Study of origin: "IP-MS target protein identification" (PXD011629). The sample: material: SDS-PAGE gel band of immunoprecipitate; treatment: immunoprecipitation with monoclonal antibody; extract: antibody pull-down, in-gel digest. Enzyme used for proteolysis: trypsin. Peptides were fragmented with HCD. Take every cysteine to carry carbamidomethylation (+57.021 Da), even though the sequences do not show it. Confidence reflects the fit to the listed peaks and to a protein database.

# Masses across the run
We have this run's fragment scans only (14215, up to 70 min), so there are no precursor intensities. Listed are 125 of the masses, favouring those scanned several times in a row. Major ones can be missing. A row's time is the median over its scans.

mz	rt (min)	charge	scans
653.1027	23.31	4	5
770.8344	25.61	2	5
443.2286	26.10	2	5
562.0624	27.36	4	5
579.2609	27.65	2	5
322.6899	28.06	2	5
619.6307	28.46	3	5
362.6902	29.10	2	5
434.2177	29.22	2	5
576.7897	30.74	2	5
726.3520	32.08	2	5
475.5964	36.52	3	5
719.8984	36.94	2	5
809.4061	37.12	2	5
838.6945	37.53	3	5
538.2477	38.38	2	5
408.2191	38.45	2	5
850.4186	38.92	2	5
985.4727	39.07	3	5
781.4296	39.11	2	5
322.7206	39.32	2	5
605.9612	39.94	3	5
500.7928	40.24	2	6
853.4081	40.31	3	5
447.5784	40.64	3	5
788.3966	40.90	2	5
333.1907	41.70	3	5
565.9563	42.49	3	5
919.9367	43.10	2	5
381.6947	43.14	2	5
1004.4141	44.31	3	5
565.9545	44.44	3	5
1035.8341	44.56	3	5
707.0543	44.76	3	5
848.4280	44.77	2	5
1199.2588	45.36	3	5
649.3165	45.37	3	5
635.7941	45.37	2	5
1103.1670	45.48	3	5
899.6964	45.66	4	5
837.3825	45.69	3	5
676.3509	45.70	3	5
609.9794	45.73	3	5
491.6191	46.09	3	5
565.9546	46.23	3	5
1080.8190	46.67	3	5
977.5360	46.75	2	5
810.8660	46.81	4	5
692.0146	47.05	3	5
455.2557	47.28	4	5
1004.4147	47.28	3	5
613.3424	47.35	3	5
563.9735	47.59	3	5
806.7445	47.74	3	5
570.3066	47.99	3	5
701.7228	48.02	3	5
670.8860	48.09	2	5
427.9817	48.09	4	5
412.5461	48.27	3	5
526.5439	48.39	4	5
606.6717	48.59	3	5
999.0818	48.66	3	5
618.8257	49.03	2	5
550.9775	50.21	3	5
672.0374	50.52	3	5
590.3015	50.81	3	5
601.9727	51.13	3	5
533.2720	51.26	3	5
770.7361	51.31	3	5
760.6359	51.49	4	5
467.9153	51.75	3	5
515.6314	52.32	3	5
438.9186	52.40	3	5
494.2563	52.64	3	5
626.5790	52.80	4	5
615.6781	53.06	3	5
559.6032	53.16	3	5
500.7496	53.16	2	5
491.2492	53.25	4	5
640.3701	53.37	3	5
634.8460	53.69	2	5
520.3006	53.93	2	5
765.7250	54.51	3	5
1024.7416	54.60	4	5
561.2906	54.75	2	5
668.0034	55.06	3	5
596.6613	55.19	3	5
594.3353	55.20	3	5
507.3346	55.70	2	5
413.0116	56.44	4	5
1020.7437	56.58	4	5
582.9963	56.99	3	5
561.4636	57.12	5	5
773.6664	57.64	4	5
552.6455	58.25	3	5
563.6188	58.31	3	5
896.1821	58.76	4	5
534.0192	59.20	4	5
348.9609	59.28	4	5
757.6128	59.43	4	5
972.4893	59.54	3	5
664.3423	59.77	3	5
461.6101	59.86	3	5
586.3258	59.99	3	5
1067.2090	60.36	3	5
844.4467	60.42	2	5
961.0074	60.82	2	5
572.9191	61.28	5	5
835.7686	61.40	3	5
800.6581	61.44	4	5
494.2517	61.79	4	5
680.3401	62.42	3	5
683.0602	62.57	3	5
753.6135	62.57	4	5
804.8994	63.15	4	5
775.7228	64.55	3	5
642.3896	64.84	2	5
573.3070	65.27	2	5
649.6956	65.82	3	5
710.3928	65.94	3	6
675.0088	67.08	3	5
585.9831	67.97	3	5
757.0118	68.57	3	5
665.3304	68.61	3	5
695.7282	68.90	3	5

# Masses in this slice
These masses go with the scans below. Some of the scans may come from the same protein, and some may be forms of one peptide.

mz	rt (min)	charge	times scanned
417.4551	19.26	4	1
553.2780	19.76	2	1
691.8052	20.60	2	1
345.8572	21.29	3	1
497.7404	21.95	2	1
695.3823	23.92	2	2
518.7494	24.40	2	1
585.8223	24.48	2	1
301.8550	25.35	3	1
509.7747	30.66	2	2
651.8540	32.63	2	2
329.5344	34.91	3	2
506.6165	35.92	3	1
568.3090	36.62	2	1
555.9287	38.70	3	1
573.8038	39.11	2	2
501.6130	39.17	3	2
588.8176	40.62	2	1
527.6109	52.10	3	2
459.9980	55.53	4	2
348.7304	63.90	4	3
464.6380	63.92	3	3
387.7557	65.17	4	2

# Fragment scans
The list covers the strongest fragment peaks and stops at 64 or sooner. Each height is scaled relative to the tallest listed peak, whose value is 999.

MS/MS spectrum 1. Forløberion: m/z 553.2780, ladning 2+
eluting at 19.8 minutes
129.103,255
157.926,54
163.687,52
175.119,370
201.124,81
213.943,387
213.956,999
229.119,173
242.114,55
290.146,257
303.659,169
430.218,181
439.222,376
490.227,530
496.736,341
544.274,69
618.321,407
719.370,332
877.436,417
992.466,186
Labelled peaks:
| m/z | ion |
|---|---|
| 175.119 | y1 |
| 290.146 | y2 |
| 490.227 | y4 |
| 618.321 | y5 |
| 719.370 | y6 |
| 877.436 | y8 |
| 439.222 | y8++ |
| 992.466 | y9 |
| 496.736 | y9++ |
| 229.119 | b2 |
| 430.218 | y8-H2O++ |
| 201.124 | a2 |
| 544.274 | prec-H2O++ |
Top hit: LDGTTKAEDR
ID confidence: firm, 99%

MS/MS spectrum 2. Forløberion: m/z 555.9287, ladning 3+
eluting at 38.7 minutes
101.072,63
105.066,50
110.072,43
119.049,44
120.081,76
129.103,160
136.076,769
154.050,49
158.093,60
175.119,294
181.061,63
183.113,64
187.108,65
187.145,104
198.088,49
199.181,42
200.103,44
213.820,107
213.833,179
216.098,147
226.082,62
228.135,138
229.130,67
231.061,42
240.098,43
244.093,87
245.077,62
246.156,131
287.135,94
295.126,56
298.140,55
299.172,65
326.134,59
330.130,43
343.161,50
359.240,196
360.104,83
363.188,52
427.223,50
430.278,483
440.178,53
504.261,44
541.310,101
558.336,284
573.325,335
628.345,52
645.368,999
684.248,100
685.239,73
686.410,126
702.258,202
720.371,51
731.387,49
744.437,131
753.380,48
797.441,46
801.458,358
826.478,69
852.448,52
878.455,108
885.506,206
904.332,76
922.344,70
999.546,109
Labelled peaks:
| m/z | ion |
|---|---|
| 175.119 | y1 |
| 246.156 | y2 |
| 359.240 | y3 |
| 430.278 | y4 |
| 558.336 | y5 |
| 645.368 | y6 |
| 744.437 | y7 |
| 801.458 | y8 |
| 244.093 | b2 |
| 343.161 | b3 |
| 702.258 | b6 |
| 922.344 | b8 |
| 158.093 | y1-NH3 |
| 229.130 | y2-NH3 |
| 541.310 | y5-NH3 |
| 628.345 | y6-NH3 |
| 226.082 | b2-H2O |
| 326.134 | b3-NH3 |
| 440.178 | b4-H2O |
| 684.248 | b6-H2O |
| 904.332 | b8-H2O |
| 101.072 | a1 |
| 216.098 | a2 |
| 187.108 | int(VS) |
| 200.103 | int(QA) |
| 231.061 | int(DD) |
| 245.077 | int(DE) |
| 287.135 | int(SQA) |
| 330.130 | int(DVD) |
| 360.104 | int(DDE) |
| 136.076 | Imm-Y |
Top hit: QDVDDEYGVSQALAR
ID confidence: firm, 99%
Another precursor seems to contribute: INAQLPLTDK, 2+, precursor 556.82. Ions: b2 228.135, b3 299.172, y3 363.188, y5 573.325, y6 686.410, y8 885.506, y9 999.546

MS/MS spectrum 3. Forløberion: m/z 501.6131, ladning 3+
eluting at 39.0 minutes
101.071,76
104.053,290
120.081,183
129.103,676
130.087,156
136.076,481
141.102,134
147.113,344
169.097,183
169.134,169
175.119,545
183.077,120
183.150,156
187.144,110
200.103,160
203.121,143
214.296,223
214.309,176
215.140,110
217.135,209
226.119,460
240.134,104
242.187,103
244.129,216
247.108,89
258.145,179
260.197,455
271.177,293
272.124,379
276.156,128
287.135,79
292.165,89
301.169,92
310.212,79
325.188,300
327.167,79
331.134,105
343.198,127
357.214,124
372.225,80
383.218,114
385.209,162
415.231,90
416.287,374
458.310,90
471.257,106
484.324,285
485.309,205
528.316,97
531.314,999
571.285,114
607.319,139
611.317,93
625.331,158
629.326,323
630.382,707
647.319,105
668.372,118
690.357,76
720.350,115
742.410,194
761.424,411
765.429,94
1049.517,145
Labelled peaks:
| m/z | ion |
|---|---|
| 147.113 | y1 |
| 260.197 | y2 |
| 416.287 | y4 |
| 531.314 | y5 |
| 630.382 | y6 |
| 761.424 | y7 |
| 343.198 | b3 |
| 471.257 | b4 |
| 629.326 | b6 |
| 742.410 | b7 |
| 129.103 | y1-H2O |
| 130.087 | y1-NH3 |
| 242.187 | y2-H2O |
| 325.188 | b3-H2O |
| 611.317 | b6-H2O |
| 272.124 | int(VN[Deamidated]G) |
| 287.135 | int(QSA) |
| 385.209 | int(N[Deamidated]GVL) |
| 415.231 | int(KQSA) |
| 101.071 | Imm-Q |
| 104.053 | Imm-M |
Top hit: VDKQSALMVN[Deamidated]GVLK
ID confidence: firm, 99%

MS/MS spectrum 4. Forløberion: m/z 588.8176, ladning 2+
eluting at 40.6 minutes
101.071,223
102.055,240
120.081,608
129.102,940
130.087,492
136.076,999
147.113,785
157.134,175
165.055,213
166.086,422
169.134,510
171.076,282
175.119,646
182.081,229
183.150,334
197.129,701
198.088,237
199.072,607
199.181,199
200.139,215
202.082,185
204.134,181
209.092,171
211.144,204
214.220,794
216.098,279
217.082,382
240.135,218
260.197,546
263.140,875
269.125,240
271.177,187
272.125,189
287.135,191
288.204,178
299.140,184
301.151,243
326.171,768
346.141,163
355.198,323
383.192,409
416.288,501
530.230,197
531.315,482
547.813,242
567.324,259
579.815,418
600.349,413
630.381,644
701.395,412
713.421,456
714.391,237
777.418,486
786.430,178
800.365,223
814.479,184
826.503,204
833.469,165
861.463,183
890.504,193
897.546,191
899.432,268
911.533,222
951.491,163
Compared with scan 3, this peptide measures about 326.20 Da lighter. Shared peaks include scan 3's y1, y2, y4, y5 and y6.
Labelled peaks:
| m/z | ion |
|---|---|
| 147.113 | y1 |
| 260.197 | y2 |
| 416.288 | y4 |
| 531.315 | y5 |
| 630.381 | y6 |
| 777.418 | y7 |
| 890.504 | y8 |
| 216.098 | b2 |
| 287.135 | b3 |
| 129.102 | y1-H2O |
| 130.087 | y1-NH3 |
| 713.421 | y7-CH4SO |
| 826.503 | y8-CH4SO |
| 897.546 | y9-CH4SO |
| 198.088 | b2-H2O |
| 199.072 | b2-NH3 |
| 269.125 | b3-H2O |
| 383.192 | b4-NH3 |
| 530.230 | b5-NH3 |
| 800.365 | b8-H2O |
| 899.432 | b9-H2O |
| 101.071 | a1 |
| 579.815 | prec-H2O++ |
| 272.125 | int(VN[Deamidated]G) |
Top hit: QSALM[Oxidation]VN[Deamidated]GVLK
ID confidence: firm, 99%

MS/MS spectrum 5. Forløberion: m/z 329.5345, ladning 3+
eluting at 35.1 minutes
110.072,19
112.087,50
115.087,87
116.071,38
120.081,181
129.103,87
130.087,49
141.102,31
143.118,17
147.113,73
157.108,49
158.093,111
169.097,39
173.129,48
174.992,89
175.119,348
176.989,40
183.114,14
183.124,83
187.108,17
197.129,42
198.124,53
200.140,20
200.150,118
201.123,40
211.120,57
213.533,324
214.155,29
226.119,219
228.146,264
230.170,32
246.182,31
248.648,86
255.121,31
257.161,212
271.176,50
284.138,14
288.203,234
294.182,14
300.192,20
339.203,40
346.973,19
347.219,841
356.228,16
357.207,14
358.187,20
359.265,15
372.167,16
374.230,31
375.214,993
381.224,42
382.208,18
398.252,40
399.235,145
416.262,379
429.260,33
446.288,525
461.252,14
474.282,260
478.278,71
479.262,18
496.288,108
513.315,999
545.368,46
Labelled peaks:
| m/z | ion |
|---|---|
| 175.119 | y1 |
| 288.203 | y2 |
| 416.262 | y3 |
| 513.315 | y4 |
| 257.161 | y4++ |
| 228.146 | b2 |
| 375.214 | b3 |
| 474.282 | b4 |
| 157.108 | y1-H2O |
| 158.093 | y1-NH3 |
| 271.176 | y2-NH3 |
| 398.252 | y3-H2O |
| 399.235 | y3-NH3 |
| 496.288 | y4-NH3 |
| 248.648 | y4-NH3++ |
| 211.120 | b2-NH3 |
| 357.207 | b3-H2O |
| 358.187 | b3-NH3 |
| 200.150 | a2 |
| 347.219 | a3 |
| 446.288 | a4 |
| 197.129 | int(VP) |
| 198.124 | int(PQ-CO) |
| 226.119 | int(PQ) |
| 339.203 | int(PQL) |
| 112.087 | Imm-R-NH3 |
| 120.081 | Imm-F |
Top hit: RAFVPQLR
ID confidence: firm, 99%

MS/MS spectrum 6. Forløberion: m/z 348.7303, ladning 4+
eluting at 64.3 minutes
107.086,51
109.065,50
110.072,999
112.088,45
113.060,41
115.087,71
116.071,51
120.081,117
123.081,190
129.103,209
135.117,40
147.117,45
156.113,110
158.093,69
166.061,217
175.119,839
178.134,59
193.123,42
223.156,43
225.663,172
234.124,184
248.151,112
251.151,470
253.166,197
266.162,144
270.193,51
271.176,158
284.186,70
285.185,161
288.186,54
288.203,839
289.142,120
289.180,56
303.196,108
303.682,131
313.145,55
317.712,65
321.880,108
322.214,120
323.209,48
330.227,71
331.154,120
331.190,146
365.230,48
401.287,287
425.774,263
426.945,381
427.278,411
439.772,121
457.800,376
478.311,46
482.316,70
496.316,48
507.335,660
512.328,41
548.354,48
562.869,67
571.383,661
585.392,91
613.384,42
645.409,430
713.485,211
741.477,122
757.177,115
Labelled peaks:
| m/z | ion |
|---|---|
| 175.119 | y1 |
| 288.203 | y2 |
| 401.287 | y3 |
| 548.354 | y4 |
| 645.409 | y5 |
| 323.209 | y5++ |
| 457.800 | y7++ |
| 507.335 | y8++ |
| 571.383 | y9++ |
| 426.945 | y10+++ |
| 251.151 | b2 |
| 478.311 | b4 |
| 496.316 | b8++ |
| 158.093 | y1-NH3 |
| 270.193 | y2-H2O |
| 271.176 | y2-NH3 |
| 562.869 | y9-NH3++ |
| 223.156 | a2 |
| 266.162 | int(HK) |
| 365.230 | int(HKV) |
| 110.072 | Imm-H |
| 112.088 | Imm-R-NH3 |
| 120.081 | Imm-F |
| 427.278 | y10+++ isotope |
Top hit: LHKVLRPFLLR
ID confidence: firm, 99%

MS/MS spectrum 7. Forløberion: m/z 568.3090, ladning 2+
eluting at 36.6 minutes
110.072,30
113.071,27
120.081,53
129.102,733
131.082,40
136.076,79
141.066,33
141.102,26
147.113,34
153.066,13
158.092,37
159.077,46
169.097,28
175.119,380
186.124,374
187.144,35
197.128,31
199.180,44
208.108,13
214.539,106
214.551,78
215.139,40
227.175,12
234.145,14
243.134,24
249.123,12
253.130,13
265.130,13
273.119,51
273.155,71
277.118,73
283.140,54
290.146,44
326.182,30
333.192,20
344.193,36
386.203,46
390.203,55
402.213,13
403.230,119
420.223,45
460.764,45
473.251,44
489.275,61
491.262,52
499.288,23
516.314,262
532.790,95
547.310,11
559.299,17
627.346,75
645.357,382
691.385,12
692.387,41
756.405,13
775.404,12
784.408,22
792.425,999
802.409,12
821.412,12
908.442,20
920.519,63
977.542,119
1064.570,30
Labelled peaks:
| m/z | ion |
|---|---|
| 175.119 | y1 |
| 290.146 | y2 |
| 403.230 | y3 |
| 516.314 | y4 |
| 645.357 | y5 |
| 792.425 | y6 |
| 920.519 | y7 |
| 460.764 | y7++ |
| 977.542 | y8 |
| 489.275 | y8++ |
| 1064.570 | y9 |
| 532.790 | y9++ |
| 159.077 | b2 |
| 344.193 | b4 |
| 491.262 | b5 |
| 158.092 | y1-NH3 |
| 273.119 | y2-NH3 |
| 386.203 | y3-NH3 |
| 499.288 | y4-NH3 |
| 627.346 | y5-H2O |
| 775.404 | y6-NH3 |
| 141.066 | b2-H2O |
| 326.182 | b4-H2O |
| 473.251 | b5-H2O |
| 131.082 | a2 |
| 559.299 | prec-H2O++ |
| 186.124 | int(GK) |
| 199.180 | int(LL-CO) |
| 215.139 | int(EL-CO) |
| 227.175 | int(LL) |
| 243.134 | int(EL) |
| 249.123 | int(FE-CO) |
| 273.155 | int(SGK) |
| 277.118 | int(FE) |
| 333.192 | int(GKF) |
| 390.203 | int(FEL) |
| 420.223 | int(SGKF) |
| 120.081 | Imm-F |
Top hit: ASGKFELLDR
ID confidence: firm, 99%

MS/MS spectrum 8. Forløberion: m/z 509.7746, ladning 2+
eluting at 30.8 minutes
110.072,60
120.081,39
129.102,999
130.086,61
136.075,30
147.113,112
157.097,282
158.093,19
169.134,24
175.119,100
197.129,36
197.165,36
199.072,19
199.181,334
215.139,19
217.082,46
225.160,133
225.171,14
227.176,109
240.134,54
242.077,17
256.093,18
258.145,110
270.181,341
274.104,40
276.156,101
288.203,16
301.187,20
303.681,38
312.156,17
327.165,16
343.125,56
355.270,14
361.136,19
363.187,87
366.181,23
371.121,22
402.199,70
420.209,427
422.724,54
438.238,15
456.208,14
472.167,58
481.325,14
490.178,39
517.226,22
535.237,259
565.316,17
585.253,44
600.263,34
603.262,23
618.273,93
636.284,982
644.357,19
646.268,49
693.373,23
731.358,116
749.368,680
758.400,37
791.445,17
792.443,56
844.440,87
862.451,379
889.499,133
Labelled peaks:
| m/z | ion |
|---|---|
| 147.113 | y1 |
| 276.156 | y2 |
| 363.187 | y3 |
| 420.209 | y4 |
| 535.237 | y5 |
| 636.284 | y6 |
| 749.368 | y7 |
| 862.451 | y8 |
| 157.097 | b2 |
| 270.181 | b3 |
| 130.086 | y1-NH3 |
| 258.145 | y2-H2O |
| 402.199 | y4-H2O |
| 517.226 | y5-H2O |
| 618.273 | y6-H2O |
| 731.358 | y7-H2O |
| 366.181 | y7-H2O++ |
| 844.440 | y8-H2O |
| 422.724 | y8-H2O++ |
| 129.102 | a2 |
| 197.129 | int(LT-H2O) |
| 199.072 | int(TD-H2O) |
| 199.181 | int(LL-CO) |
| 215.139 | int(LT) |
| 217.082 | int(TD) |
| 227.176 | int(LL) |
| 256.093 | int(TDG-H2O) |
| 274.104 | int(TDG) |
| 361.136 | int(TDGS) |
Top hit: GVLLTDGSEK
ID confidence: firm, 99%

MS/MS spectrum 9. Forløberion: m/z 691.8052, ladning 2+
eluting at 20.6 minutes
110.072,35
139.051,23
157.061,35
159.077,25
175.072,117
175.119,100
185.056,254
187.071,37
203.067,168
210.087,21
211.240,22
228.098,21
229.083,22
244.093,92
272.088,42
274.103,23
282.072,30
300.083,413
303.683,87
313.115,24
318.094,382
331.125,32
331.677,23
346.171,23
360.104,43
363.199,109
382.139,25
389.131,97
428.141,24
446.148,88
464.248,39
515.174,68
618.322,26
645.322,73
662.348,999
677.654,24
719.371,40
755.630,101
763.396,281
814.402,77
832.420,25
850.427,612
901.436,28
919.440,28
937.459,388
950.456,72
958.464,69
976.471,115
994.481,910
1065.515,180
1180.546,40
Labelled peaks:
| m/z | ion |
|---|---|
| 175.119 | y1 |
| 363.199 | y3 |
| 464.248 | y4 |
| 662.348 | y6 |
| 763.396 | y7 |
| 850.427 | y8 |
| 937.459 | y9 |
| 994.481 | y10 |
| 1065.515 | y11 |
| 1180.546 | y12 |
| 203.067 | b2 |
| 318.094 | b3 |
| 389.131 | b4 |
| 446.148 | b5 |
| 346.171 | y3-NH3 |
| 645.322 | y6-NH3 |
| 832.420 | y8-H2O |
| 976.471 | y10-H2O |
| 185.056 | b2-H2O |
| 300.083 | b3-H2O |
| 428.141 | b5-H2O |
| 515.174 | b6-H2O |
| 175.072 | a2 |
| 159.077 | int(DA-CO) |
| 187.071 | int(DA) |
| 244.093 | int(DAG) |
| 274.103 | int(SDA) |
| 331.125 | int(SDAG) |
Top hit: DSDAGSSTPTTSTR
ID confidence: firm, 99%

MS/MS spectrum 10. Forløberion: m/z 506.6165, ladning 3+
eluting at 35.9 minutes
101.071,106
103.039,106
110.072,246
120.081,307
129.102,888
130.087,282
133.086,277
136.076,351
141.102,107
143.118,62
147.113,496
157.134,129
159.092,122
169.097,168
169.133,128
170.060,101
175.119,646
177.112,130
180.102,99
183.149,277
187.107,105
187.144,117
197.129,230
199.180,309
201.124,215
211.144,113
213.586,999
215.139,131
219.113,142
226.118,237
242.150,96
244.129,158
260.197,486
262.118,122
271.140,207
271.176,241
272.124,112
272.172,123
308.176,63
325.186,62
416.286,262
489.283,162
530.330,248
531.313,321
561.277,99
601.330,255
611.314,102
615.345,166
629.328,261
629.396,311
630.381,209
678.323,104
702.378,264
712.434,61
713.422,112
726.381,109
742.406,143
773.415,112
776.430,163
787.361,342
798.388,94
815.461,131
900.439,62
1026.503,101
Compared with scan 3, this peptide measures about 15.01 Da heavier. The peaks in common include scan 3's b6, b7, y1, y2 and y4. Shifted by that mass: scan 3's y7 to 776.430.
Labelled peaks:
| m/z | ion |
|---|---|
| 147.113 | y1 |
| 260.197 | y2 |
| 416.286 | y4 |
| 530.330 | y5 |
| 629.396 | y6 |
| 776.430 | y7 |
| 629.328 | b6 |
| 742.406 | b7 |
| 129.102 | y1-H2O |
| 130.087 | y1-NH3 |
| 712.434 | y7-CH4SO |
| 325.186 | b3-H2O |
| 611.314 | b6-H2O |
| 187.107 | a2 |
| 601.330 | a6 |
| 271.140 | int(VNG) |
| 101.071 | Imm-Q |
Top hit: VDKQSALM[Oxidation]VNGVLK
ID confidence: firm, 99%

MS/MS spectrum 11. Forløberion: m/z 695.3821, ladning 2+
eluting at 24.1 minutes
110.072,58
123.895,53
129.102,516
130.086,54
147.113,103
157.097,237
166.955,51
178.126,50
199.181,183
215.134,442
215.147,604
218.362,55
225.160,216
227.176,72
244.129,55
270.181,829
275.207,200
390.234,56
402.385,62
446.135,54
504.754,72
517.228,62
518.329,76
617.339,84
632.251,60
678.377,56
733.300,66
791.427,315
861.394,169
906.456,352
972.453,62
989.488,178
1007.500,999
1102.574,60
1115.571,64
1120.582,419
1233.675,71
Relative to scan 8, the neutral mass is about 371.22 Da heavier. Shared peaks include scan 8's b2, b3 and y1. Moved by the same mass: scan 8's y4 to 791.427 (y7 here), y5 to 906.456 (y8 here), y6 to 1007.500 (y9 here), y7 to 1120.582 (y10 here), y8 to 1233.675 (y11 here).
Labelled peaks:
| m/z | ion |
|---|---|
| 147.113 | y1 |
| 275.207 | y2 |
| 390.234 | y3 |
| 518.329 | y4 |
| 791.427 | y7 |
| 906.456 | y8 |
| 1007.500 | y9 |
| 1120.582 | y10 |
| 1233.675 | y11 |
| 617.339 | y11++ |
| 157.097 | b2 |
| 270.181 | b3 |
| 1115.571 | b11 |
| 130.086 | y1-NH3 |
| 989.488 | y9-H2O |
| 1102.574 | y10-H2O |
| 129.102 | a2 |
| 199.181 | int(LL-CO) |
| 227.176 | int(LL) |
| 244.129 | int(KD) |
Top hit: GVLLTDGSEKDKK
ID confidence: firm, 99%

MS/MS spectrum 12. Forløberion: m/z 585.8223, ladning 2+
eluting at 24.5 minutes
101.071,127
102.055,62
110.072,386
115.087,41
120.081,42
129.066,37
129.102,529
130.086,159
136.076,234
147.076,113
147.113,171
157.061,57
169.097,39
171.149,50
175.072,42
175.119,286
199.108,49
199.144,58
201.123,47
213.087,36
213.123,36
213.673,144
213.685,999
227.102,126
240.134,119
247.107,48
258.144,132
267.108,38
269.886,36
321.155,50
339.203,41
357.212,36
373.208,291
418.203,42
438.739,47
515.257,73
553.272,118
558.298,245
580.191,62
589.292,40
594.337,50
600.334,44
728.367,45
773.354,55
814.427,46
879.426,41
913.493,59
Labelled peaks:
| m/z | ion |
|---|---|
| 147.113 | y1 |
| 373.208 | y3 |
| 814.427 | y7 |
| 913.493 | y8 |
| 258.144 | b2 |
| 357.212 | b3 |
| 129.102 | y1-H2O |
| 130.086 | y1-NH3 |
| 240.134 | b2-H2O |
| 339.203 | b3-H2O |
| 101.071 | Imm-Q |
| 102.055 | Imm-E |
Top hit: KEVEAQLPEK
ID confidence: good, 90%

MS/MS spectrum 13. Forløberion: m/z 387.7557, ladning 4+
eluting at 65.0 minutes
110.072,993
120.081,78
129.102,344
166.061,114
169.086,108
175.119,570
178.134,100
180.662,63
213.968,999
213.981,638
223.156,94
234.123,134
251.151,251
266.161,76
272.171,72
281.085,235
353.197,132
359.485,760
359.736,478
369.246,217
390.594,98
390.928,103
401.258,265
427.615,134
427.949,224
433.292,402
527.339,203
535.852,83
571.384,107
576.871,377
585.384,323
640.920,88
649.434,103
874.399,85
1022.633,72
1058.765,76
Relative to scan 6, the neutral mass is about 156.10 Da heavier. Recurring here: scan 6's b2 and y1. Shifted by that mass, divided by the ion's charge: that scan's y5++ to 401.258 (y6++ here), y7++ to 535.852 (y8++ here), y8++ to 585.384 (y9++ here), y9++ to 649.434 (y10++ here).
Labelled peaks:
| m/z | ion |
|---|---|
| 175.119 | y1 |
| 401.258 | y6++ |
| 535.852 | y8++ |
| 585.384 | y9++ |
| 390.594 | y9+++ |
| 649.434 | y10++ |
| 433.292 | y10+++ |
| 359.485 | y11++++ |
| 251.151 | b2 |
| 527.339 | y8-NH3++ |
| 576.871 | y9-NH3++ |
| 640.920 | y10-NH3++ |
| 223.156 | a2 |
| 266.161 | int(HK) |
| 110.072 | Imm-H |
| 120.081 | Imm-F |
| 359.736 | y11++++ isotope |
| 390.928 | y9+++ isotope |
Top hit: LHKVLRPFLLRR
ID confidence: good, 90%

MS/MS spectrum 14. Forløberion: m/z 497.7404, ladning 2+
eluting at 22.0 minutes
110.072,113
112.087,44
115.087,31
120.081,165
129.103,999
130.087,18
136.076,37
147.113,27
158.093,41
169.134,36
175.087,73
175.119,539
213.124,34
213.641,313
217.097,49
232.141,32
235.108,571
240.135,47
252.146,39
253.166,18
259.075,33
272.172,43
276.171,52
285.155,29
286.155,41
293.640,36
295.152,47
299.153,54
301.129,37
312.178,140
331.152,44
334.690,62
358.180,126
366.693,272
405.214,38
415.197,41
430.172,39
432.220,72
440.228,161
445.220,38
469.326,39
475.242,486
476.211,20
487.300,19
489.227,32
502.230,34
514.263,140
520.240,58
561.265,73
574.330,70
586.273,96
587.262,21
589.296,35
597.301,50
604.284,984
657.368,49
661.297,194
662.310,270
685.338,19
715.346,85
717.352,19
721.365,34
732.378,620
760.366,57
Labelled peaks:
| m/z | ion |
|---|---|
| 175.119 | y1 |
| 312.178 | y2 |
| 475.242 | y3 |
| 604.284 | y4 |
| 732.378 | y5 |
| 366.693 | y5++ |
| 440.228 | y6++ |
| 520.240 | b4 |
| 158.093 | y1-NH3 |
| 295.152 | y2-NH3 |
| 586.273 | y4-H2O |
| 587.262 | y4-NH3 |
| 293.640 | y4-H2O++ |
| 715.346 | y5-NH3 |
| 358.180 | y5-NH3++ |
| 502.230 | b4-H2O |
| 235.108 | a2 |
| 489.227 | prec-NH3++ |
| 276.171 | int(FK) |
| 301.129 | int(YH) |
| 405.214 | int(FKE) |
| 430.172 | int(EYH) |
| 110.072 | Imm-H |
| 112.087 | Imm-R-NH3 |
| 120.081 | Imm-F |
| 136.076 | Imm-Y |
Top hit: DFKEYHR
ID confidence: firm, 99%

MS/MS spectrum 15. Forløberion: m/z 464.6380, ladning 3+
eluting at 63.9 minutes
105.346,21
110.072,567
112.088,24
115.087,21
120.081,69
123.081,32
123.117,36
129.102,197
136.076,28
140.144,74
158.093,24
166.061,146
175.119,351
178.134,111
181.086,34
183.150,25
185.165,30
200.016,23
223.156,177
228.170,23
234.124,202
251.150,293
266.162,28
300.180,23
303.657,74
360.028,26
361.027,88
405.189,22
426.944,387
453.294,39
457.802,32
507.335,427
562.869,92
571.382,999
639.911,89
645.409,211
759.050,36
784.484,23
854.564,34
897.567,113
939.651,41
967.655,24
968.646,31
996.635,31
The same neutral mass as scan 6, in a different charge state and at about the same time. The peaks in common include scan 6's b2, y1, y5, y7++, y8++, y9++ and y10+++.
Labelled peaks:
| m/z | ion |
|---|---|
| 175.119 | y1 |
| 645.409 | y5 |
| 457.802 | y7++ |
| 507.335 | y8++ |
| 571.382 | y9++ |
| 639.911 | y10++ |
| 426.944 | y10+++ |
| 251.150 | b2 |
| 158.093 | y1-NH3 |
| 784.484 | y6-NH3 |
| 897.567 | y7-NH3 |
| 996.635 | y8-NH3 |
| 562.869 | y9-NH3++ |
| 223.156 | a2 |
| 228.170 | int(KV) |
| 266.162 | int(HK) |
| 110.072 | Imm-H |
| 112.088 | Imm-R-NH3 |
| 120.081 | Imm-F |
Top hit: LHKVLRPFLLR
ID confidence: firm, 99%

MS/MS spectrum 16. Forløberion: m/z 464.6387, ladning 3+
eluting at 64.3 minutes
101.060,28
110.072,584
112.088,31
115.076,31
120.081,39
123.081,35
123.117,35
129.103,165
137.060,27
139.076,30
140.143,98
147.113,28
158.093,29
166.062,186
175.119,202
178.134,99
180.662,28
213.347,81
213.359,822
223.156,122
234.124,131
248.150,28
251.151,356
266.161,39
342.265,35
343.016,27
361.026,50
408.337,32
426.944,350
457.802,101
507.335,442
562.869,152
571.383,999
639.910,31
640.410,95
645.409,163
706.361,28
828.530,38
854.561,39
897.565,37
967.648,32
Same precursor as scan 15 and at about the same time. Recurring here: scan 15's b2, y1, y5, y7++, y8++, y9++, y10++ and y10+++.
Labelled peaks:
| m/z | ion |
|---|---|
| 175.119 | y1 |
| 645.409 | y5 |
| 457.802 | y7++ |
| 507.335 | y8++ |
| 571.383 | y9++ |
| 639.910 | y10++ |
| 426.944 | y10+++ |
| 251.151 | b2 |
| 158.093 | y1-NH3 |
| 897.565 | y7-NH3 |
| 562.869 | y9-NH3++ |
| 223.156 | a2 |
| 266.161 | int(HK) |
| 110.072 | Imm-H |
| 112.088 | Imm-R-NH3 |
| 120.081 | Imm-F |
Top hit: LHKVLRPFLLR
ID confidence: firm, 99%

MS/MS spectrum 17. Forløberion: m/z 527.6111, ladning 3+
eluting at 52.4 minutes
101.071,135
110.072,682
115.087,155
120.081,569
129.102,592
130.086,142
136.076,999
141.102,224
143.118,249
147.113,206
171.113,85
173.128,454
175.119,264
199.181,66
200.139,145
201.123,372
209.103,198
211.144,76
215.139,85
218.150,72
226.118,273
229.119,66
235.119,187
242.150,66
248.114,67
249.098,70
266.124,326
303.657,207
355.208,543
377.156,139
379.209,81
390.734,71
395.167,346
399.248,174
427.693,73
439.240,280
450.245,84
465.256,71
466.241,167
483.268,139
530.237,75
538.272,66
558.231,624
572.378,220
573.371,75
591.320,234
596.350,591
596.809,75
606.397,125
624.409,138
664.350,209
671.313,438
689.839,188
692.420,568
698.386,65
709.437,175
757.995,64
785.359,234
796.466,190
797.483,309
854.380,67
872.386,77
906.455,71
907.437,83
Labelled peaks:
| m/z | ion |
|---|---|
| 147.113 | y1 |
| 218.150 | y2 |
| 355.208 | y3 |
| 483.268 | y4 |
| 596.350 | y5 |
| 709.437 | y6 |
| 796.466 | y7 |
| 439.240 | y11+++ |
| 266.124 | b2 |
| 395.167 | b3 |
| 558.231 | b4 |
| 671.313 | b5 |
| 785.359 | b6 |
| 872.386 | b7 |
| 129.102 | y1-H2O |
| 130.086 | y1-NH3 |
| 200.139 | y2-H2O |
| 201.123 | y2-NH3 |
| 465.256 | y4-H2O |
| 466.241 | y4-NH3 |
| 248.114 | b2-H2O |
| 249.098 | b2-NH3 |
| 377.156 | b3-H2O |
| 854.380 | b7-H2O |
| 427.693 | b7-H2O++ |
| 530.237 | a4 |
| 209.103 | int(HA) |
| 242.150 | int(LQ) |
| 379.209 | int(LQH) |
| 450.245 | int(LQHA) |
| 101.071 | Imm-Q |
| 110.072 | Imm-H |
| 136.076 | Imm-Y |
Top hit: HQEYLNSILQHAK
ID confidence: firm, 99%

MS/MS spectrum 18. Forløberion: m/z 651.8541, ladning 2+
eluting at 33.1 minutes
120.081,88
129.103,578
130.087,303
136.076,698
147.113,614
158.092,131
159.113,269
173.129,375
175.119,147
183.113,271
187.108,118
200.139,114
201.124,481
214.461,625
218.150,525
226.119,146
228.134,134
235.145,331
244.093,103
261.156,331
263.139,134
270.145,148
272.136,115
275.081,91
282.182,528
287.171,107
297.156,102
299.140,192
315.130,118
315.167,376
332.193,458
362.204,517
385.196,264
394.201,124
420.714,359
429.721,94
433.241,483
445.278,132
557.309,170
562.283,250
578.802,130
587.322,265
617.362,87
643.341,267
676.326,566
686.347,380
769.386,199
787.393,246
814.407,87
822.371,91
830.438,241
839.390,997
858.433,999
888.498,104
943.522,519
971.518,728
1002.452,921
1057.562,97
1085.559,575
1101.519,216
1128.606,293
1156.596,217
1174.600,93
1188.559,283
Labelled peaks:
| m/z | ion |
|---|---|
| 147.113 | y1 |
| 218.150 | y2 |
| 332.193 | y3 |
| 445.278 | y4 |
| 617.362 | y6 |
| 272.136 | b2 |
| 557.309 | b5 |
| 686.347 | b6 |
| 787.393 | b7 |
| 394.201 | b7++ |
| 858.433 | b8 |
| 429.721 | b8++ |
| 971.518 | b9 |
| 1085.559 | b10 |
| 1156.596 | b11 |
| 578.802 | b11++ |
| 129.103 | y1-H2O |
| 130.087 | y1-NH3 |
| 200.139 | y2-H2O |
| 201.124 | y2-NH3 |
| 315.167 | y3-NH3 |
| 769.386 | b7-H2O |
| 385.196 | b7-H2O++ |
| 420.714 | b8-H2O++ |
| 830.438 | a8 |
| 943.522 | a9 |
| 1057.562 | a10 |
| 1128.606 | a11 |
| 643.341 | prec-NH3++ |
| 228.134 | int(LN) |
Top hit: RDTALETALNAK
ID confidence: firm, 99%
Another precursor seems to contribute: ISVYYNEATGGK, 2+, precursor 651.32. Ions: y3 261.156, y4 362.204, y5 433.241, y6 562.283, y7 676.326, y8 839.390, y9 1002.452, y10 1101.519, y11 1188.559

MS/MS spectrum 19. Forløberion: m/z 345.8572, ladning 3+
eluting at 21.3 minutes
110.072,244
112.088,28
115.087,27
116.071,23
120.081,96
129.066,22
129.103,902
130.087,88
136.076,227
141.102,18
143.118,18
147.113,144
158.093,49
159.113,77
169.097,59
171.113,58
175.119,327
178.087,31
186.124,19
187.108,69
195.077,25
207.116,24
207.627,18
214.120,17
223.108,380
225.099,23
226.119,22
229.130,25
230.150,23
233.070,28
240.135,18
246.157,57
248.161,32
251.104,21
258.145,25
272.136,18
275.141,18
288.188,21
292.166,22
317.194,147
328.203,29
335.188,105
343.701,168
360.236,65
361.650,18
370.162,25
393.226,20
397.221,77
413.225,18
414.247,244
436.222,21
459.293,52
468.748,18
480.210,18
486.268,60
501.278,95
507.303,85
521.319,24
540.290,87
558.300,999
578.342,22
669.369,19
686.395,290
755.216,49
Labelled peaks:
| m/z | ion |
|---|---|
| 175.119 | y1 |
| 246.157 | y2 |
| 317.194 | y3 |
| 414.247 | y4 |
| 207.627 | y4++ |
| 501.278 | y5 |
| 558.300 | y6 |
| 686.395 | y7 |
| 343.701 | y7++ |
| 468.748 | y9++ |
| 187.108 | b2 |
| 158.093 | y1-NH3 |
| 229.130 | y2-NH3 |
| 397.221 | y4-NH3 |
| 540.290 | y6-H2O |
| 669.369 | y7-NH3 |
| 335.188 | y7-NH3++ |
| 169.097 | b2-H2O |
| 159.113 | a2 |
| 186.124 | int(KG) |
| 223.108 | int(SY-CO) |
| 240.135 | int(PAA) |
| 251.104 | int(SY) |
| 292.166 | int(YK) |
| 436.222 | int(SYKG) |
| 112.088 | Imm-R-NH3 |
| 136.076 | Imm-Y |
Top hit: VSYKGSPAAR
ID confidence: firm, 99%

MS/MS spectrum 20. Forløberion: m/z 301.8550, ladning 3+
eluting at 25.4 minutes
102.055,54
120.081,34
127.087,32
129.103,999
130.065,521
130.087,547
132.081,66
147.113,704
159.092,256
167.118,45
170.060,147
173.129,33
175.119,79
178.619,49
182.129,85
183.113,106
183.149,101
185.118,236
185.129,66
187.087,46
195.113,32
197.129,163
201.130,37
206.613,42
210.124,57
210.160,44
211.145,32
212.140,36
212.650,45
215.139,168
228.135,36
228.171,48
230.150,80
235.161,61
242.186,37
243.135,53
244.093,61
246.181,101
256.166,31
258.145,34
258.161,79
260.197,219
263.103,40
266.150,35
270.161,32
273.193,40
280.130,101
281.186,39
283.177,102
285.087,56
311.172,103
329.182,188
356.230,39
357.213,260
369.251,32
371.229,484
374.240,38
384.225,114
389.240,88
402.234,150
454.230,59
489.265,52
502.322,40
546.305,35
Labelled peaks:
| m/z | ion |
|---|---|
| 147.113 | y1 |
| 260.197 | y2 |
| 389.240 | y3 |
| 502.322 | y4 |
| 230.150 | b2 |
| 402.234 | b4 |
| 258.161 | b5++ |
| 129.103 | y1-H2O |
| 130.087 | y1-NH3 |
| 242.186 | y2-H2O |
| 371.229 | y3-H2O |
| 212.140 | b2-H2O |
| 283.177 | b3-H2O |
| 384.225 | b4-H2O |
| 273.193 | a3 |
| 374.240 | a4 |
| 102.055 | Imm-E |
Top hit: TKATIELK
ID confidence: firm, 98%

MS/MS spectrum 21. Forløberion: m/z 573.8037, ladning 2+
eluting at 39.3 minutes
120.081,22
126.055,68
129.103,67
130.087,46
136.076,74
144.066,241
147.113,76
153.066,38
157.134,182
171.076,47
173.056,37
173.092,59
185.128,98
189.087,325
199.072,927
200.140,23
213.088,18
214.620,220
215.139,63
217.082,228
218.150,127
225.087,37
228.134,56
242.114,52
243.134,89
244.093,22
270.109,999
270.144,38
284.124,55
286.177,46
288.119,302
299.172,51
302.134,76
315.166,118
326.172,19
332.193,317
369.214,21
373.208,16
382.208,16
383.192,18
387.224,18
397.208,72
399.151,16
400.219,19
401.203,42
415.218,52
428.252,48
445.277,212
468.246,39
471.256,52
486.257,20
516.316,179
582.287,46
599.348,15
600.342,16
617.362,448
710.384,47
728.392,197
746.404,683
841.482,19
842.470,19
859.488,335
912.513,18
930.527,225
Compared with scan 18, this peptide measures about 156.10 Da lighter. The peaks in common include scan 18's y1, y2, y3, y4 and y6. Moved by the same mass: that scan's b5 to 401.203 (b4 here).
Labelled peaks:
| m/z | ion |
|---|---|
| 147.113 | y1 |
| 218.150 | y2 |
| 332.193 | y3 |
| 445.277 | y4 |
| 516.316 | y5 |
| 617.362 | y6 |
| 746.404 | y7 |
| 859.488 | y8 |
| 930.527 | y9 |
| 217.082 | b2 |
| 288.119 | b3 |
| 401.203 | b4 |
| 129.103 | y1-H2O |
| 130.087 | y1-NH3 |
| 200.140 | y2-H2O |
| 315.166 | y3-NH3 |
| 428.252 | y4-NH3 |
| 599.348 | y6-H2O |
| 728.392 | y7-H2O |
| 841.482 | y8-H2O |
| 842.470 | y8-NH3 |
| 912.513 | y9-H2O |
| 199.072 | b2-H2O |
| 270.109 | b3-H2O |
| 383.192 | b4-H2O |
| 189.087 | a2 |
| 373.208 | a4 |
| 157.134 | int(AL-CO) |
| 173.092 | int(TA) |
| 185.128 | int(AL) |
| 215.139 | int(LE-CO) |
| 228.134 | int(LN) |
| 243.134 | int(LE) |
| 284.124 | int(ETA-H2O) |
| 286.177 | int(TAL) |
| 299.172 | int(ALN) |
| 302.134 | int(ETA) |
| 400.219 | int(TALN) |
| 415.218 | int(TALE) |
Top hit: DTALETALNAK
ID confidence: firm, 99%

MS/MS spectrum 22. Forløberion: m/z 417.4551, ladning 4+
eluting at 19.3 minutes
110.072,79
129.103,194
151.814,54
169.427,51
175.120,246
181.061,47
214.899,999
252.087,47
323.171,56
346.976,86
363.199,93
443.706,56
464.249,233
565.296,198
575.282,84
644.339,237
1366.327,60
Relative to scan 9, the neutral mass is about 284.20 Da heavier. Shared peaks include scan 9's y1, y3 and y4.
Labelled peaks:
| m/z | ion |
|---|---|
| 175.120 | y1 |
| 363.199 | y3 |
| 464.249 | y4 |
| 565.296 | y5 |
| 644.339 | y6-H2O |
| 443.706 | b9-H2O++ |
Top hit: KRDSDAGSSTPTTSTR
ID confidence: good, 90%

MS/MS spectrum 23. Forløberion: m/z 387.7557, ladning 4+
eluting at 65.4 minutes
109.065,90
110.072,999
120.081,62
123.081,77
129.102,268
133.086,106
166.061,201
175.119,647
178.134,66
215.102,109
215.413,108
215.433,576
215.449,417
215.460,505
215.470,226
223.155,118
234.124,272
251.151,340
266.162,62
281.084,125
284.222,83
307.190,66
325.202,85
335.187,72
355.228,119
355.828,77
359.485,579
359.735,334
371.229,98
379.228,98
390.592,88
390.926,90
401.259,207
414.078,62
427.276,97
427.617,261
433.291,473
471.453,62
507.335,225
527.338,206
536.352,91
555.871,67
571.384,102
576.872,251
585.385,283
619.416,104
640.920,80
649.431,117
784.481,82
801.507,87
Same precursor as scan 13 and at about the same time. Recurring here: that scan's b2, y1, y6++, y9++, y9+++, y10++, y10+++ and y11++++.
Labelled peaks:
| m/z | ion |
|---|---|
| 175.119 | y1 |
| 801.507 | y6 |
| 401.259 | y6++ |
| 585.385 | y9++ |
| 390.592 | y9+++ |
| 649.431 | y10++ |
| 433.291 | y10+++ |
| 359.485 | y11++++ |
| 251.151 | b2 |
| 427.276 | y3-NH3 |
| 784.481 | y6-NH3 |
| 527.338 | y8-NH3++ |
| 576.872 | y9-NH3++ |
| 640.920 | y10-NH3++ |
| 223.155 | a2 |
| 266.162 | int(HK) |
| 110.072 | Imm-H |
| 120.081 | Imm-F |
| 359.735 | y11++++ isotope |
| 390.926 | y9+++ isotope |
Top hit: LHKVLRPFLLRR
ID confidence: good, 90%

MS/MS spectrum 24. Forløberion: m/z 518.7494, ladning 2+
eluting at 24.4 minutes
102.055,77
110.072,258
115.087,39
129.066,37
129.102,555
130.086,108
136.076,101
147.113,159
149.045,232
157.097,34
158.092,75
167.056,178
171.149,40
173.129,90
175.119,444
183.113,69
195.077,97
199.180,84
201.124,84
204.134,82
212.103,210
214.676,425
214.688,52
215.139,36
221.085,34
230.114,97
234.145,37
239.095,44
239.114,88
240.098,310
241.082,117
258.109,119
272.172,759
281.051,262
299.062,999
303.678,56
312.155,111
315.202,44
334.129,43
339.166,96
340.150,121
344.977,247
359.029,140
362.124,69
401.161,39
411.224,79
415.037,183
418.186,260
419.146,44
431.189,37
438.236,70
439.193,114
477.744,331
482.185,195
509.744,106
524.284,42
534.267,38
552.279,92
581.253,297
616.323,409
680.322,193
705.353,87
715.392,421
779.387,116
Labelled peaks:
| m/z | ion |
|---|---|
| 175.119 | y1 |
| 482.185 | y3 |
| 581.253 | y4 |
| 680.322 | y5 |
| 779.387 | y6 |
| 258.109 | b2 |
| 158.092 | y1-NH3 |
| 418.186 | y3-CH4SO |
| 616.323 | y5-CH4SO |
| 715.392 | y6-CH4SO |
| 240.098 | b2-H2O |
| 241.082 | b2-NH3 |
| 339.166 | b3-H2O |
| 340.150 | b3-NH3 |
| 438.236 | b4-H2O |
| 230.114 | a2 |
| 509.744 | prec-H2O++ |
| 102.055 | Imm-E |
Top hit: QEVVVCM[Oxidation]R
ID confidence: firm, 99%

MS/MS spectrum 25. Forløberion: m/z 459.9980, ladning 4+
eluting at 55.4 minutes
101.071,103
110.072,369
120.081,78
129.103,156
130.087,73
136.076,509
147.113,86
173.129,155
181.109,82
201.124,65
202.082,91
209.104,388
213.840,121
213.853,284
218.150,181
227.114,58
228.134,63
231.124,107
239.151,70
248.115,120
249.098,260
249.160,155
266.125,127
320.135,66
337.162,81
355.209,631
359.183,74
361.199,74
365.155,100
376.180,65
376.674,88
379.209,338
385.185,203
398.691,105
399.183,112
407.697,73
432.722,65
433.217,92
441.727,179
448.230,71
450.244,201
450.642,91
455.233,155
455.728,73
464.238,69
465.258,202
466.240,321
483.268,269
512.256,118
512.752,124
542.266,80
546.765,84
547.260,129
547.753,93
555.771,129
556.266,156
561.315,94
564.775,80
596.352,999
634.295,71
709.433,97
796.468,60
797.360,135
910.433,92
Relative to scan 17, this peptide measures about 256.15 Da heavier. Recurring here: scan 17's y1, y2, y3, y4, y5, y6 and y7.
Labelled peaks:
| m/z | ion |
|---|---|
| 147.113 | y1 |
| 218.150 | y2 |
| 355.209 | y3 |
| 483.268 | y4 |
| 596.352 | y5 |
| 709.433 | y6 |
| 796.468 | y7 |
| 407.697 | b6++ |
| 464.238 | b7++ |
| 564.775 | b9++ |
| 129.103 | y1-H2O |
| 130.087 | y1-NH3 |
| 201.124 | y2-NH3 |
| 465.258 | y4-H2O |
| 466.240 | y4-NH3 |
| 239.151 | b2-H2O |
| 634.295 | b5-NH3 |
| 797.360 | b6-NH3 |
| 398.691 | b6-H2O++ |
| 399.183 | b6-NH3++ |
| 455.233 | b7-H2O++ |
| 455.728 | b7-NH3++ |
| 512.256 | b8-H2O++ |
| 555.771 | b9-H2O++ |
| 556.266 | b9-NH3++ |
| 101.071 | a1 |
| 181.109 | int(HA-CO) |
| 202.082 | int(NS) |
| 209.104 | int(HA) |
| 228.134 | int(LN) |
| 266.125 | int(HQ) |
| 337.162 | int(QHA) |
| 379.209 | int(LQH) |
| 450.244 | int(LQHA) |
| 110.072 | Imm-H |
| 136.076 | Imm-Y |
| 512.752 | b8-H2O++ isotope |
Top hit: QKHQEYLNSILQHAK
ID confidence: good, 90%
Close rivals: QHKQEYLNSILQHAK (speculative, 5%)
The order of two neighbouring residues is in doubt.

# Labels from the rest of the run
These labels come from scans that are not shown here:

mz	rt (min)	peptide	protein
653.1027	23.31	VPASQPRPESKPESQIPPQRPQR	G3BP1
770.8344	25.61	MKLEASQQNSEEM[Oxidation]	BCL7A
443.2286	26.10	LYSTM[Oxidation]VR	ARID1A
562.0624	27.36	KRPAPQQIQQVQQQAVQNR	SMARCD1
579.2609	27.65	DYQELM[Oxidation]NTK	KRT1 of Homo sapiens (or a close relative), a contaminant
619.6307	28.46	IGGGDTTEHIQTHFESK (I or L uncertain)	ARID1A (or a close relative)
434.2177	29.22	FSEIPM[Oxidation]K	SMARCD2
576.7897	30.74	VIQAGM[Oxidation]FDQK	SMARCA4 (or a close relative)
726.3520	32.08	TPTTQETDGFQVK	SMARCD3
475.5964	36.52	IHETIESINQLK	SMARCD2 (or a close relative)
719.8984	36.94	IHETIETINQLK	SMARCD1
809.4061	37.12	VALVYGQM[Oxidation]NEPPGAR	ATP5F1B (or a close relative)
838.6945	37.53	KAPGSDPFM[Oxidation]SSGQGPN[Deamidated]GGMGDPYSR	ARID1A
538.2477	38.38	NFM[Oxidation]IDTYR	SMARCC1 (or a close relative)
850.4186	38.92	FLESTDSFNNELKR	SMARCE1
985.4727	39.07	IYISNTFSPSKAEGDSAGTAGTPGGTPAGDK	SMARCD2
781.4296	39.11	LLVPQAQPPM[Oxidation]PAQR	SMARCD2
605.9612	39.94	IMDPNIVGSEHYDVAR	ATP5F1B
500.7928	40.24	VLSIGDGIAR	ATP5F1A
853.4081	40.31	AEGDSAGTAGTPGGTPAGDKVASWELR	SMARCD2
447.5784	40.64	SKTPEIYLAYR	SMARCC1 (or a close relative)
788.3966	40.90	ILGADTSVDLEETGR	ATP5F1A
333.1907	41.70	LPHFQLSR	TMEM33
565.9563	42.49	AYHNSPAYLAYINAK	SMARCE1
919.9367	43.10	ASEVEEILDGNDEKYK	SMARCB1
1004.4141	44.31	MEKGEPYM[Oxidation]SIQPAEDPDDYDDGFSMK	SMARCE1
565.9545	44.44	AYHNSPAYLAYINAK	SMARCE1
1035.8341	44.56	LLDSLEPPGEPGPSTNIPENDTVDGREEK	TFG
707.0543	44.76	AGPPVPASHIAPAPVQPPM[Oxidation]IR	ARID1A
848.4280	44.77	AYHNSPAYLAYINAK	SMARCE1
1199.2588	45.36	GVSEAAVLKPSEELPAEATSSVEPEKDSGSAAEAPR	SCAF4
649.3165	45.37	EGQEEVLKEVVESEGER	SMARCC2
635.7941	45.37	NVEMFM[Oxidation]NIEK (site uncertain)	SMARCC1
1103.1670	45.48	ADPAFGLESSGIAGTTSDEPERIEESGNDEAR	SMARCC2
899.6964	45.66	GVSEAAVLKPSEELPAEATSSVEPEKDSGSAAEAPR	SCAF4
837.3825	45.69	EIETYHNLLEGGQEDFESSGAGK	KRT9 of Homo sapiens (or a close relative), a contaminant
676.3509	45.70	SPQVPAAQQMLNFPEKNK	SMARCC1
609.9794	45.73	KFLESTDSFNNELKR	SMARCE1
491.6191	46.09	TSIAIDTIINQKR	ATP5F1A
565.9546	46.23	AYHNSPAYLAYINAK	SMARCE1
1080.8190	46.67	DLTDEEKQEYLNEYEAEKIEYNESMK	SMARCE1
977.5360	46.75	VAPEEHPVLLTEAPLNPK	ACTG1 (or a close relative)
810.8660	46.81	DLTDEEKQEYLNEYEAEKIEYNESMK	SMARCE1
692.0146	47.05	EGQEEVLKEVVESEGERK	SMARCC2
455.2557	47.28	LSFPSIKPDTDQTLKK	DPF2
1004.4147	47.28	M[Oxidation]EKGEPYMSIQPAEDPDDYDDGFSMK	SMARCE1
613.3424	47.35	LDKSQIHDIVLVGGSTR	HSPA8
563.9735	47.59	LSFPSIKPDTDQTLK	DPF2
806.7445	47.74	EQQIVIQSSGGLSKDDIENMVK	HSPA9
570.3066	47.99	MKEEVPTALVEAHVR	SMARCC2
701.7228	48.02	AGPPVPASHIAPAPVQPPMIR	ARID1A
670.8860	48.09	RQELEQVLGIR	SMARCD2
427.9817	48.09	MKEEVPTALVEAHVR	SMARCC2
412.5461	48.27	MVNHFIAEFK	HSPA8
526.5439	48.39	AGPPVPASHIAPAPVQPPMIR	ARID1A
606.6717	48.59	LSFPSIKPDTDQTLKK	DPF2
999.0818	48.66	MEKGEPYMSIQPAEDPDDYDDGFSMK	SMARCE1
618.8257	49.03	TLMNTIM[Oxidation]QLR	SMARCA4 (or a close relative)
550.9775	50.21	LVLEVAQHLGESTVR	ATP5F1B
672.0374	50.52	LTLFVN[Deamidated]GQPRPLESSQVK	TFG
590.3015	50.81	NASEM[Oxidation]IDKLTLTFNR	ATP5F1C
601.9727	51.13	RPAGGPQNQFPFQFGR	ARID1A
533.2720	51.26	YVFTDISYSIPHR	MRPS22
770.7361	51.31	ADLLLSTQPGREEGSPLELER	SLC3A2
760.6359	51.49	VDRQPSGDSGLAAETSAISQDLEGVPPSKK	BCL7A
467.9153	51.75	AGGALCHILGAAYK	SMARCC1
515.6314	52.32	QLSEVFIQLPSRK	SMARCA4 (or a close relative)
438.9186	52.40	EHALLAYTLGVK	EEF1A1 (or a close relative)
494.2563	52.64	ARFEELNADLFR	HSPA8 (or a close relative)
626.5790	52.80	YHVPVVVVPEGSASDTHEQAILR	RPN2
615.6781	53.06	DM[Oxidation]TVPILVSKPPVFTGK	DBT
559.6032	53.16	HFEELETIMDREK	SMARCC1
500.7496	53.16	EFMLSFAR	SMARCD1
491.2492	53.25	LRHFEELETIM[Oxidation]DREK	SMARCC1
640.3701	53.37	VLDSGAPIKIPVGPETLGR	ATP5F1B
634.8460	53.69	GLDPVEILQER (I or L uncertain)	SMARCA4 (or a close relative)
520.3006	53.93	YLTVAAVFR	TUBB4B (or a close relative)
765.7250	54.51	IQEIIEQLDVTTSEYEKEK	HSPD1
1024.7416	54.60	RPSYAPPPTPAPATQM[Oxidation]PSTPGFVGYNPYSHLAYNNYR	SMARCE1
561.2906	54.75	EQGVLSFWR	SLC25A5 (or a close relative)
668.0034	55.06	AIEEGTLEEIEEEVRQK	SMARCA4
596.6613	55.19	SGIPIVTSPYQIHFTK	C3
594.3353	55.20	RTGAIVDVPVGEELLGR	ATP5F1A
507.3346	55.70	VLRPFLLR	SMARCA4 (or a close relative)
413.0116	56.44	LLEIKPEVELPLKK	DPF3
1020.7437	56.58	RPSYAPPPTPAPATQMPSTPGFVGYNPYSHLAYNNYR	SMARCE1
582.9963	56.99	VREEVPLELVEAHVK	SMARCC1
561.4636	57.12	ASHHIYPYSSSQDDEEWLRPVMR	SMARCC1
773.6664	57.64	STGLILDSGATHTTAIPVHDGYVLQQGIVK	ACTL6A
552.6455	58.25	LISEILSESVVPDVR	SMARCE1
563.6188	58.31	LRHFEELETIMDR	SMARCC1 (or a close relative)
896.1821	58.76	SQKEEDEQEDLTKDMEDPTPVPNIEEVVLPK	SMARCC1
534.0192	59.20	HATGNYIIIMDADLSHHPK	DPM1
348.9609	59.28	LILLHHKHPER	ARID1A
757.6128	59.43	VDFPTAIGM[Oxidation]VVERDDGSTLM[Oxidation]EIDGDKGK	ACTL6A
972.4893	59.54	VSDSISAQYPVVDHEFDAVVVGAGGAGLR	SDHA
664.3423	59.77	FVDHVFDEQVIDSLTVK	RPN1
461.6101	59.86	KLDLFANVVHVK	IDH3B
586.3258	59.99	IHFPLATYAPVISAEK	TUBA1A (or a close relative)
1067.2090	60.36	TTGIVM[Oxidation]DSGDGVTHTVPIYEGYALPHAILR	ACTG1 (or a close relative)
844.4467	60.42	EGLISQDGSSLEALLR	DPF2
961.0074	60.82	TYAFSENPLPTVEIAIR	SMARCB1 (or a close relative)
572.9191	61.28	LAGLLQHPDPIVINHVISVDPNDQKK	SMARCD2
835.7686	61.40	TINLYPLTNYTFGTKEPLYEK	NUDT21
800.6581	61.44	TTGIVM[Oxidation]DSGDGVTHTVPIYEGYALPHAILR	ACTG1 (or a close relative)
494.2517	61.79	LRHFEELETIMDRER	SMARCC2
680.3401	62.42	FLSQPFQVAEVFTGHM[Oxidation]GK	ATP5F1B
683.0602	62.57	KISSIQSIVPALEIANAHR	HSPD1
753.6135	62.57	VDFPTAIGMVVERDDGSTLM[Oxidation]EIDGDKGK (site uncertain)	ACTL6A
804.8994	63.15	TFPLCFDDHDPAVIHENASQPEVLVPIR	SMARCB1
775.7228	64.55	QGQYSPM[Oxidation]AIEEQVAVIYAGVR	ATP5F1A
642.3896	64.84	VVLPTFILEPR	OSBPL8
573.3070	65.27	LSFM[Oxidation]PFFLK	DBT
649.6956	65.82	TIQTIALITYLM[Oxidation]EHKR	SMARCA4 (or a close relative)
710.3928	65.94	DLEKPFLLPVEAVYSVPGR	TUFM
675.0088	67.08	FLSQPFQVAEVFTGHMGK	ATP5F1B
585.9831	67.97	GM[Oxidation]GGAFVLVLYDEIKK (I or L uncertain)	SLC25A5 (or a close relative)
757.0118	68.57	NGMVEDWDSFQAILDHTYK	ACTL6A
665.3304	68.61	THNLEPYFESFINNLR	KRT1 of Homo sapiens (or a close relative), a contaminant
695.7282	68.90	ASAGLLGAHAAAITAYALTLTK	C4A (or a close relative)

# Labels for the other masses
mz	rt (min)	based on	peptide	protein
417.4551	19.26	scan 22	KRDSDAGSSTPTTSTR	SMARCA4
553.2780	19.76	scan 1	LDGTTKAEDR	SMARCA4
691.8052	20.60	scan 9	DSDAGSSTPTTSTR	SMARCA4
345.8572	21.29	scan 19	VSYKGSPAAR	SMARCA4
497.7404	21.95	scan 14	DFKEYHR	SMARCA4 (or a close relative)
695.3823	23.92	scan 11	GVLLTDGSEKDKK	SMARCA4
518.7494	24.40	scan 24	QEVVVCM[Oxidation]R	SMARCA4
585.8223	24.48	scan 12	KEVEAQLPEK	SMARCA4
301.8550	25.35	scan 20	TKATIELK	SMARCA4
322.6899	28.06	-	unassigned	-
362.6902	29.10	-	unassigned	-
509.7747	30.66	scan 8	GVLLTDGSEK	SMARCA4
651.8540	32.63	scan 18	RDTALETALNAK	SMARCA4
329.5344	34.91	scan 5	RAFVPQLR	SMARCA4
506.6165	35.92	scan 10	VDKQSALM[Oxidation]VNGVLK	SMARCA4
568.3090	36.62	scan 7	ASGKFELLDR	SMARCA4 (or a close relative)
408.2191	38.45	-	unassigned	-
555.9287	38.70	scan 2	QDVDDEYGVSQALAR	SMARCA4
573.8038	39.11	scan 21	DTALETALNAK	SMARCA4
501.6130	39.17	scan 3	VDKQSALMVN[Deamidated]GVLK	SMARCA4
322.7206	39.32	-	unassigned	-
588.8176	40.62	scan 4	QSALM[Oxidation]VN[Deamidated]GVLK	SMARCA4
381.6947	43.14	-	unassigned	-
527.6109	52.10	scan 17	HQEYLNSILQHAK	SMARCA4 (or a close relative)
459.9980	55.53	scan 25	QKHQEYLNSILQHAK	SMARCA4 (or a close relative)
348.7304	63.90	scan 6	LHKVLRPFLLR	SMARCA4 (or a close relative)
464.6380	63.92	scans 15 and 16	LHKVLRPFLLR	SMARCA4 (or a close relative)
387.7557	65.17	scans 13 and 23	LHKVLRPFLLRR	SMARCA4 (or a close relative)

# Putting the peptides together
- Scans 1, 2, 3, 4, 5, 6, 7, 8, 9, 10, 11, 12, 13, 14, 15, 16, 17, 18, 19, 20, 21, 22, 23, 24 and 25: 21 peptides of SWI/SNF-related matrix-associated actin-dependent regulator of chromatin subfamily A member 4 (SMARCA4, P51532, Homo sapiens). These scans cover residues 398-405, 418-437, 470-491, 712-726, 742-755, 832-849, 968-979, 982-991, 1015-1027, 1078-1087, 1126-1135 and 1414-1429 of its 1647 residues. 6 of the peptides could also come from a close relative.